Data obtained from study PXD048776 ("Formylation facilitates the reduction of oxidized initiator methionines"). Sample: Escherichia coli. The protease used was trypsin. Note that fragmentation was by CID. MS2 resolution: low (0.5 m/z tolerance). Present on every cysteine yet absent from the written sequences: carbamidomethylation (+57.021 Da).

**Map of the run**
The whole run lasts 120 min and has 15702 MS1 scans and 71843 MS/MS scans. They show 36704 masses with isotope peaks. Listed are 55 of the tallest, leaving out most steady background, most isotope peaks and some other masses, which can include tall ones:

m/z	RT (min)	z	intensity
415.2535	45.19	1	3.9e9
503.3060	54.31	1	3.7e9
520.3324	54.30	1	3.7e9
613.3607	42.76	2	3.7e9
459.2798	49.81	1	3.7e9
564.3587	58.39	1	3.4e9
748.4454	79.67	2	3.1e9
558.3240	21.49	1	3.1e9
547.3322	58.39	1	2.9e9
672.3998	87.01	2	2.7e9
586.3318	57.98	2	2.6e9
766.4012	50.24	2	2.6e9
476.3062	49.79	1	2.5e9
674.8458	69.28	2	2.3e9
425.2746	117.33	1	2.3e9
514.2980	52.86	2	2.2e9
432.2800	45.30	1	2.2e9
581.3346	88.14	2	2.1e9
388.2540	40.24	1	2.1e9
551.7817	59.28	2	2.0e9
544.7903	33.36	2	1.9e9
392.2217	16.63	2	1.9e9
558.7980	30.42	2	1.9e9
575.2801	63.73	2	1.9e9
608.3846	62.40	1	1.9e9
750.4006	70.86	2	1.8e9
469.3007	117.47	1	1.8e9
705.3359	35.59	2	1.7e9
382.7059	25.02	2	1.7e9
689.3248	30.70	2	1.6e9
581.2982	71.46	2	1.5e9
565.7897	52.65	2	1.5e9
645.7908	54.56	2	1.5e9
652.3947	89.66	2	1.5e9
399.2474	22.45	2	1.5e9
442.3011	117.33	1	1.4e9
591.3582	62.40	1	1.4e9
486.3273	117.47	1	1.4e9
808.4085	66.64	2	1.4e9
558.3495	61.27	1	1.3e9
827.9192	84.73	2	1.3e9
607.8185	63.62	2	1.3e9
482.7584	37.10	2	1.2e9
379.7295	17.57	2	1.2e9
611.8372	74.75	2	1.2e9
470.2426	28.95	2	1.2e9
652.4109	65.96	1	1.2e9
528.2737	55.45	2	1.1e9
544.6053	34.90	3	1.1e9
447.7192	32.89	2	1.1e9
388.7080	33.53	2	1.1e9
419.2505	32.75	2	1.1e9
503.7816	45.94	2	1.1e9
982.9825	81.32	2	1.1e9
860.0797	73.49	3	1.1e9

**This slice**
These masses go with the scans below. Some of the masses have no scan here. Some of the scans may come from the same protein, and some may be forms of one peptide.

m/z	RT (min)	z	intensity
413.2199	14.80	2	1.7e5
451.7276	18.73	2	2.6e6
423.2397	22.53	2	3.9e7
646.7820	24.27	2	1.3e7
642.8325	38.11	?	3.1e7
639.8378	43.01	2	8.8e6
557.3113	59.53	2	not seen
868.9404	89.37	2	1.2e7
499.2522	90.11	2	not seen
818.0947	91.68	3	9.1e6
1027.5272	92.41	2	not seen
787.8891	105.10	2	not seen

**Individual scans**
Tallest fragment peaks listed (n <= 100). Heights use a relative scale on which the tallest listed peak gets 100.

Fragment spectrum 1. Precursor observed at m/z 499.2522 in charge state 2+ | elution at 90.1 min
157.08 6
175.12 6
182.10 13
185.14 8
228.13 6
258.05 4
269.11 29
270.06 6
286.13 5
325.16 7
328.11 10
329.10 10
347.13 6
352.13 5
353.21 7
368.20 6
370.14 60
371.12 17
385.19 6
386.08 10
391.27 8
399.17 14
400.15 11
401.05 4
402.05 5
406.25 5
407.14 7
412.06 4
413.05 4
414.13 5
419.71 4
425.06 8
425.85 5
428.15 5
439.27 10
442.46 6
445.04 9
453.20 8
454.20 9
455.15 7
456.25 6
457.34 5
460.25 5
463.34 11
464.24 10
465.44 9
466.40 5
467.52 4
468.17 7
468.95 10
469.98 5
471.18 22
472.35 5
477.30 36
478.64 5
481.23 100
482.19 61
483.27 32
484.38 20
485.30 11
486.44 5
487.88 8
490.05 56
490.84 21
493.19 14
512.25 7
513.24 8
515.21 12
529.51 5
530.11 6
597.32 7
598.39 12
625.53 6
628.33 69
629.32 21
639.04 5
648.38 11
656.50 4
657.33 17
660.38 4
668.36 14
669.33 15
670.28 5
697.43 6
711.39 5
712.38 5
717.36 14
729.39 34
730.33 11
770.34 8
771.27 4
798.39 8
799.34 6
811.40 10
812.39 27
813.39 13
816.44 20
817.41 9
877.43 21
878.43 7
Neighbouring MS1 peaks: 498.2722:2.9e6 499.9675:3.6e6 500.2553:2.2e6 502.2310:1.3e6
Peak annotations: y1 +Y (182.10); y2 +S (269.11); y3 +T (370.14); y4 +I (483.27); y5 +W (669.33); y6 +T (770.34); b2 +NL (228.13); b3 +T (329.10); b4 +W (515.21); b5 +I (628.33); b6 +T (729.39); b7 +S (816.44); y3-H2O (352.13); b6-H2O (711.39); b6-NH3 (712.38); b7-H2O (798.39); prec-H2O++ (490.05); y3 iso1 (371.12); b5 iso1 (629.32); y5 iso1 (670.28); b6 iso1 (730.33); y6 iso1 (771.27); b7 iso1 (817.41)
Ranked matches: {"NLTWITSY": 0.99}
Source protein: Uncharacterized sulfatase YdeN (ydeN, P77318)

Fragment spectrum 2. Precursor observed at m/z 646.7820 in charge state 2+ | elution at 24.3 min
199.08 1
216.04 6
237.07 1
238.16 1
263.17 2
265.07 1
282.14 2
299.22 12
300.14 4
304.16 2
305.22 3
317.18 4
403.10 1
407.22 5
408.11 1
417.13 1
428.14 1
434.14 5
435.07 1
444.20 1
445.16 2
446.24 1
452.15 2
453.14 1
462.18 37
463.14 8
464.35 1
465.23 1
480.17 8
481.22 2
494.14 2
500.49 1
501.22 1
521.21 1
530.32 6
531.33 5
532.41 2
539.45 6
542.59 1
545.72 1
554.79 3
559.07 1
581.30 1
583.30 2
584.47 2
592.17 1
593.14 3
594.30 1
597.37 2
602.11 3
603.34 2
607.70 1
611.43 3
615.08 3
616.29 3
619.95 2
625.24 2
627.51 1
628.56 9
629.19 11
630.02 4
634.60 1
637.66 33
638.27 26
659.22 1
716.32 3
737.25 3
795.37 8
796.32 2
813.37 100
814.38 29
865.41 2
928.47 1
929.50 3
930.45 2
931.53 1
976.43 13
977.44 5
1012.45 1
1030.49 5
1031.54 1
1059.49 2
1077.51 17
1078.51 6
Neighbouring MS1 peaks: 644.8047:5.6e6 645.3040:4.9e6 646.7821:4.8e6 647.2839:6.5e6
Peak annotations: y2 +PM(ox) (263.17); y7 (716.32); y8 +P (813.37); y8++ (407.22); y9 +Y (976.43); y10 +T (1077.51); b2 +SQ (216.04); b3 +T (317.18); b4 +Y (480.17); b9 (929.50); b10 +T (1030.49); y8-H2O (795.37); b3-H2O (299.22); b4-H2O (462.18); a4 (452.15); prec-H2O++ (637.66); b4 iso1 (481.22); y8-H2O iso1 (796.32); y8 iso1 (814.38); b9 iso1 (930.45); y9 iso1 (977.44); b10 iso1 (1031.54); y10 iso1 (1078.51)
Ranked matches: {"SQTYPGGTHTPM(ox)": 0.99}
Source protein: Uncharacterized sulfatase YdeN (ydeN, P77318)

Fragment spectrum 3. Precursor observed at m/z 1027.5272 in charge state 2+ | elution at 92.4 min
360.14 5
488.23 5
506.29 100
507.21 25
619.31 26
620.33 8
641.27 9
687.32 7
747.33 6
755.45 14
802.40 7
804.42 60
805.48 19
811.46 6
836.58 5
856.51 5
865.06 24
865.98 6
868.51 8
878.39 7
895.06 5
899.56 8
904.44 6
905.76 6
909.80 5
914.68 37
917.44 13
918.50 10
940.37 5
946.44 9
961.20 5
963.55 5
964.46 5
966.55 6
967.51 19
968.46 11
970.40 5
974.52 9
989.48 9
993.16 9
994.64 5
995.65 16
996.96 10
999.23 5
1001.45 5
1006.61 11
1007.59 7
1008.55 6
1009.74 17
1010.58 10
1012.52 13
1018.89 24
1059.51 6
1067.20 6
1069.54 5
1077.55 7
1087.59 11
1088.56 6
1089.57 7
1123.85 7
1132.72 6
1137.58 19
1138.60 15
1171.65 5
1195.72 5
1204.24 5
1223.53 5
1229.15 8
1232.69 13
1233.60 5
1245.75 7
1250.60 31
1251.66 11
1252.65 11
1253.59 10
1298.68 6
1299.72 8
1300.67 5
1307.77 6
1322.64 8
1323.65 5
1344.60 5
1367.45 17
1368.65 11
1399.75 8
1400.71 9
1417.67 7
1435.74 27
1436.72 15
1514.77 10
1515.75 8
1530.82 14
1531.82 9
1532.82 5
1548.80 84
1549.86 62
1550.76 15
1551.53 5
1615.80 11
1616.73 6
Peak annotations: y4 (506.29); y5 +L (619.31); y6 +Q (747.33); y7 +G (804.42); y8 +Y (967.51); y10 +LG (1137.58); y11 +D (1252.65); y13 +M(ox)D (1514.77); y14 +T (1615.80); y15++ +L (865.06); y16++ +V (914.68); b6 (687.32); b7 +D (802.40); b8 +D (917.44); b10 +LG (1087.59); b11 +Y (1250.60); b12 +G (1307.77); b13 +Q (1435.74); b14 +L (1548.80); y4-H2O (488.23); b8-H2O (899.56); b9-H2O (1012.52); b10-H2O (1069.54); b11-H2O (1232.69); b13-H2O (1417.67); b14-H2O (1530.82); y4 iso1 (507.21); y5 iso1 (620.33); y7 iso1 (805.48); b8 iso1 (918.50); y8 iso1 (968.46); b10 iso1 (1088.56); y10 iso1 (1138.60); b11-H2O iso1 (1233.60); b11 iso1 (1251.66); y11 iso1 (1253.59); b13 iso1 (1436.72); y13 iso1 (1515.75); b14-H2O iso1 (1531.82); b14 iso1 (1549.86); y14 iso1 (1616.73)
Ranked matches: {"IIVLTM(ox)DDLGYGQLPFDK": 0.99}
Source protein: Uncharacterized sulfatase YdeN (ydeN, P77318)

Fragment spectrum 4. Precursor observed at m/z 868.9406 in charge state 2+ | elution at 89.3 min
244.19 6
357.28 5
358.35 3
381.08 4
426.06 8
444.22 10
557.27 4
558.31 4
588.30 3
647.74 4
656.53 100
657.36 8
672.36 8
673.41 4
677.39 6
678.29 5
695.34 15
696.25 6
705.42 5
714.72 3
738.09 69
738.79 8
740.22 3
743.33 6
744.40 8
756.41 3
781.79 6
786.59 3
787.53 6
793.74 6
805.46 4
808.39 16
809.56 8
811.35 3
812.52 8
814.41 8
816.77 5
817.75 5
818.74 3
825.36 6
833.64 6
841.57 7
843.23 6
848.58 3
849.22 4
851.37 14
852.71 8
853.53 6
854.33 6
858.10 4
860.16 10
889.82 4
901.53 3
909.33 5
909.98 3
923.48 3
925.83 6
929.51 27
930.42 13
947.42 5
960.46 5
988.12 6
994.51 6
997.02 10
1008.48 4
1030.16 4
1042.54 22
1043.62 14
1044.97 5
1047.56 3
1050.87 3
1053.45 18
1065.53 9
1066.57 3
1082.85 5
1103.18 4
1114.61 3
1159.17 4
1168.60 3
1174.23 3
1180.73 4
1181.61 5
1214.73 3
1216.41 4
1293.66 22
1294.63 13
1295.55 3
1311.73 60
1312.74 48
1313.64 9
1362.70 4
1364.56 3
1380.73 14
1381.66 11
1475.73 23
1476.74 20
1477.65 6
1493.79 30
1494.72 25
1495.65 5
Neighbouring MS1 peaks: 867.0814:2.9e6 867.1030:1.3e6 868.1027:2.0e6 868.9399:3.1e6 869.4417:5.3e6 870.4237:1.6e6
Peak annotations: y2 +PK (244.19); y3 +I (357.28); y4 +S (444.22); y6 +DI (672.36); y8 +AA (814.41); y9 +D (929.51); y10 +L (1042.54); y12 +TA (1214.73); y13 +P (1311.73); y13++ (656.53); y14++ +Y (738.09); b6 (695.34); b7 +L (808.39); b8 +D (923.48); b9 +A (994.51); b10 +A (1065.53); b12 +DI (1293.66); b13 +S (1380.73); b14 +I (1493.79); b6-H2O (677.39); b10-H2O (1047.56); b13-H2O (1362.70); b14-H2O (1475.73); prec-H2O++ (860.16); y6 iso1 (673.41); b6 iso1 (696.25); b7 iso1 (809.56); y9 iso1 (930.42); y10 iso1 (1043.62); b10 iso1 (1066.57); b12 iso1 (1294.63); y13 iso1 (1312.74); b13 iso1 (1381.66); b14-H2O iso1 (1476.74); b14 iso1 (1494.72)
Ranked matches: {"DFYPTALDAADISIPK": 0.99}
Source protein: Uncharacterized sulfatase YdeN (ydeN, P77318)

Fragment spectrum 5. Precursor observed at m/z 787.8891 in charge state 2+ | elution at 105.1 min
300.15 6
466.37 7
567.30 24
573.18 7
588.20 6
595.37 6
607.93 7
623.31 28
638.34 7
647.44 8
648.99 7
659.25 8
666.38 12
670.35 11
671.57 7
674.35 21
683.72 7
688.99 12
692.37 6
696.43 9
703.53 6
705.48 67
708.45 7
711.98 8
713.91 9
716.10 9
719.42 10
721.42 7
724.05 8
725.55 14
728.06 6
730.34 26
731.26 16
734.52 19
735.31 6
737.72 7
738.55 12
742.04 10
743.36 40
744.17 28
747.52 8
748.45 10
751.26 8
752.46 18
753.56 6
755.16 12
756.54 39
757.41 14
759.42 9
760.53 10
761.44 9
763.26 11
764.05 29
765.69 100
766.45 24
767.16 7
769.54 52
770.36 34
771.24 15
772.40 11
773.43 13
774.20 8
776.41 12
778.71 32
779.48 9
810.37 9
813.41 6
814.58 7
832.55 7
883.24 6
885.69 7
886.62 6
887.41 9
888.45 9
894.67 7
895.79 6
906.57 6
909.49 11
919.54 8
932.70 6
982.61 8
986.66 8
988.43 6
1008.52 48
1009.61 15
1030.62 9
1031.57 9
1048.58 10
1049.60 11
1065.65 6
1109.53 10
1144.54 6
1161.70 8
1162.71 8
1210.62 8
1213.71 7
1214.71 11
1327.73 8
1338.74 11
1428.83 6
Peak annotations: y4 (466.37); y5 +T (567.30); y6 +V (666.38); y7 +F (813.41); y10 +DTD (1144.54); b6 (647.44); b8 +DF (909.49); b9 +V (1008.52); b10 +T (1109.53); b11 +T (1210.62); b12 +Q (1338.74); b3-H2O (300.15); prec-H2O++ (778.71); b9 iso1 (1009.61)
Ranked matches: {"VAFIDTDFVTTQAF": 0.90}
Source protein: Trifunctional NAD biosynthesis/regulator protein NadR (nadR, P27278)

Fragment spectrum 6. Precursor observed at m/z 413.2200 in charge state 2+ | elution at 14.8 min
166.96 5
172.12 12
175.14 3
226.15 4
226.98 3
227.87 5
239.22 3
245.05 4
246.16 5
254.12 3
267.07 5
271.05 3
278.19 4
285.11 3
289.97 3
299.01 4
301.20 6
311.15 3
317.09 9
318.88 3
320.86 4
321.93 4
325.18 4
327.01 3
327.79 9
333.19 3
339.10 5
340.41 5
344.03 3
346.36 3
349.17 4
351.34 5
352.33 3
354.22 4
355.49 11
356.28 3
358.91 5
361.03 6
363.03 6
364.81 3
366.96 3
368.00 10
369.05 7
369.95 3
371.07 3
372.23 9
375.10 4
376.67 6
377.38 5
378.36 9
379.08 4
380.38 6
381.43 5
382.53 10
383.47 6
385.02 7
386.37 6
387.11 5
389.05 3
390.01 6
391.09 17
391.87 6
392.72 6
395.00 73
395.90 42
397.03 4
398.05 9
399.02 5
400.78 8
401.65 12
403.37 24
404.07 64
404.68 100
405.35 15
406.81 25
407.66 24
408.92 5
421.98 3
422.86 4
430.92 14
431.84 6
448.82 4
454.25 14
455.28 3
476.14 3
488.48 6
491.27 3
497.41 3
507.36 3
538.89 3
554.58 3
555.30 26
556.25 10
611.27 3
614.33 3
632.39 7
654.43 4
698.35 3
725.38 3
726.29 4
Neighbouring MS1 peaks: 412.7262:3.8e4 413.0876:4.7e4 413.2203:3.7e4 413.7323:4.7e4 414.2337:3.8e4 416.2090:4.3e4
Peak annotations: y1 +R (175.14); y2 +A (246.16); y3 +A (317.09); y4 +H (454.25); y5 +T (555.30); y6 +V (654.43); y6++ (327.79); b2 +GN (172.12); b3 +V (271.05); b4 +T (372.23); b3-NH3 (254.12); b4-H2O (354.22); b5-H2O (491.27); prec-H2O++ (404.68); y4 iso1 (455.28); y5 iso1 (556.25)
Ranked matches: {"GNVTHAAR": 0.99}
Source protein: Transcriptional regulatory protein QseF (qseF, P0AFU5)

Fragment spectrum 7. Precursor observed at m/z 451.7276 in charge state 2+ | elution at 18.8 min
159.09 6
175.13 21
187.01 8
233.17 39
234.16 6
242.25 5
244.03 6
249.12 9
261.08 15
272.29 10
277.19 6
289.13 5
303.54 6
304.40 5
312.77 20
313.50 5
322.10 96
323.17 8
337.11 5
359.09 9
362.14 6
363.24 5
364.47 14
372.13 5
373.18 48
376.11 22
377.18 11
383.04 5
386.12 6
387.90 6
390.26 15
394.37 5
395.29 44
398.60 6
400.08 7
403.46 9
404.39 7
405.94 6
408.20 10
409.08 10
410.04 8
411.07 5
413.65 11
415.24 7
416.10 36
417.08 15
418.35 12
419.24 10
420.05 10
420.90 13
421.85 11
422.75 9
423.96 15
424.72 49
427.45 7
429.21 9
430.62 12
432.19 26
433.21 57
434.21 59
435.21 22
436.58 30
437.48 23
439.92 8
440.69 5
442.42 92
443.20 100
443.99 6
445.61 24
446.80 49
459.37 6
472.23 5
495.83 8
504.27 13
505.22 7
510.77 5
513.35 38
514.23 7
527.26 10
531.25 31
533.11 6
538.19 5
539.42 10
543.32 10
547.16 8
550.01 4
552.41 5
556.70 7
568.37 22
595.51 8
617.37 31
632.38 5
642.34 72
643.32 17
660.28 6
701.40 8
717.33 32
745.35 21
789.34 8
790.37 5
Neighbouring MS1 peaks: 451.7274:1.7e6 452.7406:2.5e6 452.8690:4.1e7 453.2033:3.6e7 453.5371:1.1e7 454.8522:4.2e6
Peak annotations: y1 +R (175.13); y2 +N (289.13); y3 +S (376.11); y4 +H (513.35); y5 +E (642.34); y6 +F (789.34); y6++ (395.29); b2 +IF (261.08); b3 +E (390.26); b4 +H (527.26); b3-H2O (372.13); a2 (233.17); a3 (362.14); prec-H2O++ (442.42); y4 iso1 (514.23); y5 iso1 (643.32); y6 iso1 (790.37)
Ranked matches: {"IFEHSNR": 0.99}
Source protein: DNA recombination protein RmuC (rmuC, P0AG72)

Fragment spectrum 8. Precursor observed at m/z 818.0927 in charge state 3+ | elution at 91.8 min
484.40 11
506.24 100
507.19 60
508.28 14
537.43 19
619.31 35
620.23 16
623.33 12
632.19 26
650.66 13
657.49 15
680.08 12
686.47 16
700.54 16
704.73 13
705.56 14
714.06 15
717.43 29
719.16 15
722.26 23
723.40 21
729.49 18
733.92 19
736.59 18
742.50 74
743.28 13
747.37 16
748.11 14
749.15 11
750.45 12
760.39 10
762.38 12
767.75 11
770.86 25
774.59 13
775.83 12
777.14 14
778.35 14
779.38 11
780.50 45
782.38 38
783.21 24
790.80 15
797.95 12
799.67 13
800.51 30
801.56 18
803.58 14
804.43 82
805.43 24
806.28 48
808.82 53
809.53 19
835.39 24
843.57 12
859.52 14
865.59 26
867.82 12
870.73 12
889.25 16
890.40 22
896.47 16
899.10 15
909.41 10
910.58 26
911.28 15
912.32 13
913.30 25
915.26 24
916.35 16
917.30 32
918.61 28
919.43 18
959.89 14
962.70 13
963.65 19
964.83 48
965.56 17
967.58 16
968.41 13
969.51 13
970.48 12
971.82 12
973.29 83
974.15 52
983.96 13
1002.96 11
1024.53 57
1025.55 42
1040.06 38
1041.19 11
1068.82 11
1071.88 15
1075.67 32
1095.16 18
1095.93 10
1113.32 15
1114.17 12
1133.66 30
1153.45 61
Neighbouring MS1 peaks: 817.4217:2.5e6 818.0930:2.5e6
Peak annotations: y4 (506.24); y5 +L (619.31); y6 +Q (747.37); y7 +G (804.43); y8 +Y (967.58); y9 +G (1024.53); y14++ (808.82); b6 (623.33); b8 +VL (835.39); b12++ (657.49); b13++ +L (714.06); b14++ +G (742.50); b18++ (973.29); b20++ +PF (1095.16); y5 iso1 (620.23); y7 iso1 (805.43); y9 iso1 (1025.55)
Ranked matches: {"GKPNIIVLTM(ox)DDLGYGQLPFDK isolated at M+2": 0.99}
Source protein: Uncharacterized sulfatase YdeN (ydeN, P77318)

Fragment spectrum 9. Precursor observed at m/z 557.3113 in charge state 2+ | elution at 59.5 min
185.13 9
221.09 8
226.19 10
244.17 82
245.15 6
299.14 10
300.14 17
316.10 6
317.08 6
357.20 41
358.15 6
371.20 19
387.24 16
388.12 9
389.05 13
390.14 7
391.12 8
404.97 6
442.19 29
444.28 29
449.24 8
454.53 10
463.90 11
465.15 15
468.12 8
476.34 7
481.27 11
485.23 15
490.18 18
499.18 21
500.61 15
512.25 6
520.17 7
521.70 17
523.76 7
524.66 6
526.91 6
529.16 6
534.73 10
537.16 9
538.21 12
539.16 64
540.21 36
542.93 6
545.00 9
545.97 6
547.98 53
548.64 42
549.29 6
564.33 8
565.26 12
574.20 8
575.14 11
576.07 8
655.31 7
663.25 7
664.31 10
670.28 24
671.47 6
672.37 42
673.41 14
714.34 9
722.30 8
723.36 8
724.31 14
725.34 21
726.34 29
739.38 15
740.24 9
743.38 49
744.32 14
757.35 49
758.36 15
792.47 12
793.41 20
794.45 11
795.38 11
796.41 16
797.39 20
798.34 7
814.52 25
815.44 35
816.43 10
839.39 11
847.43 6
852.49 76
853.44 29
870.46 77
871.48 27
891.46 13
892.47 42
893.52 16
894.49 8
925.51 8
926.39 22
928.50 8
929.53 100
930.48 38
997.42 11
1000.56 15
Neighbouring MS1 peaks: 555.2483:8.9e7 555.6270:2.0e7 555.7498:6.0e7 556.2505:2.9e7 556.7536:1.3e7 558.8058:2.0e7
Against scan 4, this peptide measures about 623.26 Da lighter. Shared peaks include scan 4's y2, y3, y4, y6, y8 and y9. Shifted by that mass: that scan's b7 to 185.13 (b2 here), b8 to 300.14 (b3 here), b9 to 371.20 (b4 here), b10 to 442.19 (b5 here), b12 to 670.28 (b7 here).
Peak annotations: y2 +PK (244.17); y3 +I (357.20); y4 +S (444.28); y6 +DI (672.37); y7 +A (743.38); y8 +A (814.52); y9 +D (929.53); b2 +AL (185.13); b3 +D (300.14); b4 +A (371.20); b5 +A (442.19); b7 +DI (670.28); b8 +S (757.35); b9 +I (870.46); y6-NH3 (655.31); y7-NH3 (726.34); y8-H2O (796.41); y8-NH3 (797.39); b8-H2O (739.38); a6 (529.16); prec-H2O++ (547.98); y3 iso1 (358.15); b7 iso1 (671.47); y6 iso1 (673.41); b8-H2O iso1 (740.24); y7 iso1 (744.32); b8 iso1 (758.36); y8-NH3 iso1 (798.34); b9 iso1 (871.48); y9 iso1 (930.48)
Ranked matches: {"ALDAADISIPK": 0.99}
Source protein: Uncharacterized sulfatase YdeN (ydeN, P77318)

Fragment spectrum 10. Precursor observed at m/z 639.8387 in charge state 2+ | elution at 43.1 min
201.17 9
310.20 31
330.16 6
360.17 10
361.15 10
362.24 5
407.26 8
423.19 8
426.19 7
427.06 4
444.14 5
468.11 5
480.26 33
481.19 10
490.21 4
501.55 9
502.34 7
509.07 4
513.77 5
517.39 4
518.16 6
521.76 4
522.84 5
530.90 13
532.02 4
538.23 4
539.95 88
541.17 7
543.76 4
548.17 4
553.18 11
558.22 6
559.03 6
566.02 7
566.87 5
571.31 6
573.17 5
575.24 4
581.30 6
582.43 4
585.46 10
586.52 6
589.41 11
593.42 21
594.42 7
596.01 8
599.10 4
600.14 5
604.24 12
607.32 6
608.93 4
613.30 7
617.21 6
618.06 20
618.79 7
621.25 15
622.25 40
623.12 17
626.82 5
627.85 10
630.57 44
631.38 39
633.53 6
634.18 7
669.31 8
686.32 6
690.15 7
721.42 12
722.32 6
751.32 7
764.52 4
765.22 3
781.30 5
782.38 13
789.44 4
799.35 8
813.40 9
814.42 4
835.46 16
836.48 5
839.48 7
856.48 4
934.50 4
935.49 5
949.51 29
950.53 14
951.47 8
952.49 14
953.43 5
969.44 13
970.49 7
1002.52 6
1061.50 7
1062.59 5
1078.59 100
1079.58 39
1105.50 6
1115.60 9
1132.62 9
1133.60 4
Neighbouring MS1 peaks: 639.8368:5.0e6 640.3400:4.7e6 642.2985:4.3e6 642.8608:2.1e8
Peak annotations: y2 +YK (310.20); y3 +L (423.19); y4 +G (480.26); y5 +L (593.42); y6 +Q (721.42); y7 +N (835.46); y8 +N (949.51); y9 +E (1078.59); y9++ (539.95); y10++ +V (589.41); b2 +TV (201.17); b3 +E (330.16); b4 +N (444.14); b5 +N (558.22); b6 +Q (686.32); b7 +L (799.35); b8 +G (856.48); b9 +L (969.44); b10 +Y (1132.62); y9-NH3 (1061.50); y9-H2O++ (530.90); b4-H2O (426.19); b6-NH3 (669.31); b7-H2O (781.30); b7-NH3 (782.38); b8-NH3 (839.48); b9-NH3 (952.49); b10-NH3 (1115.60); prec-H2O++ (630.57); y4 iso1 (481.19); y5 iso1 (594.42); y6 iso1 (722.32); y7 iso1 (836.48); y8 iso1 (950.53); b9-NH3 iso1 (953.43); b9 iso1 (970.49); y9-NH3 iso1 (1062.59); y9 iso1 (1079.58); b10 iso1 (1133.60)
Ranked matches: {"TVENNQLGLYK": 0.99}
Source protein: Uncharacterized sulfatase YdeN (ydeN, P77318)

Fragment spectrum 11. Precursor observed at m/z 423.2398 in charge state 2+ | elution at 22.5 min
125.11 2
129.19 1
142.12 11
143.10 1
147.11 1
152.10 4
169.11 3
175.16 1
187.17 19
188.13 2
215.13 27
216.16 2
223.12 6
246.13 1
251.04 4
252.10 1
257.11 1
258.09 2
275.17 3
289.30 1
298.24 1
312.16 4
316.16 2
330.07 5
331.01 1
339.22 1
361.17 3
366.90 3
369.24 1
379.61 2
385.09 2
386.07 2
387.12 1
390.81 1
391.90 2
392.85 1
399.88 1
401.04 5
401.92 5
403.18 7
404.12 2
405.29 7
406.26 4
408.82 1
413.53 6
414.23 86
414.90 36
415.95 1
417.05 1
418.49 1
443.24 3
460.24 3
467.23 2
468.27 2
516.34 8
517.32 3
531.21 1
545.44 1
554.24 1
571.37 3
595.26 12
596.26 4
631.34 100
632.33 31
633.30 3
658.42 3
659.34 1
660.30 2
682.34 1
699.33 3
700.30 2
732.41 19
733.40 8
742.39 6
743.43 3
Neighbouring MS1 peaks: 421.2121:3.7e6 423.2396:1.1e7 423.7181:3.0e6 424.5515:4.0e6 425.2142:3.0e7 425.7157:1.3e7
Peak annotations: y2 +QK (275.17); y3 +Q (403.18); y4 +L (516.34); y5 +D (631.34); y6 +T (732.41); b2 +LT (215.13); b3 +D (330.07); b4 +L (443.24); b5 +Q (571.37); b6 +Q (699.33); b3-H2O (312.16); a2 (187.17); prec-H2O++ (414.23); y3 iso1 (404.12); y4 iso1 (517.32); y5 iso1 (632.33); y6 iso1 (733.40)
Ranked matches: {"LTDLQQK": 0.99}
Source protein: Uncharacterized sulfatase YdeN (ydeN, P77318)

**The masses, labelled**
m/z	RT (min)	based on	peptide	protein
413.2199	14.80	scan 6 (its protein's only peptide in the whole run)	GNVTHAAR	qseF (rests on one peptide)
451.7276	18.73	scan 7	IFEHSNR	rmuC
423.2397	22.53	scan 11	LTDLQQK	ydeN
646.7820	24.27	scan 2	SQTYPGGTHTPM(ox)	ydeN
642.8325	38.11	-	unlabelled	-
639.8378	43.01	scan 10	TVENNQLGLYK	ydeN
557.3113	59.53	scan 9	ALDAADISIPK	ydeN
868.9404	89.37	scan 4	DFYPTALDAADISIPK	ydeN
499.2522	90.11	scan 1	NLTWITSY	ydeN
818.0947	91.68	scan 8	GKPNIIVLTM(ox)DDLGYGQLPFDK isolated at M+2	ydeN
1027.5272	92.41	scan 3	IIVLTM(ox)DDLGYGQLPFDK	ydeN
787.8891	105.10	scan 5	VAFIDTDFVTTQAF	nadR

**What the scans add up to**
- Scans 1, 2, 3, 4, 8, 9, 10 and 11: 8 peptides of Uncharacterized sulfatase YdeN (ydeN, P77318). These scans cover residues 56-77, 365-376, 397-412, 436-443 and 495-512 of its 560 residues.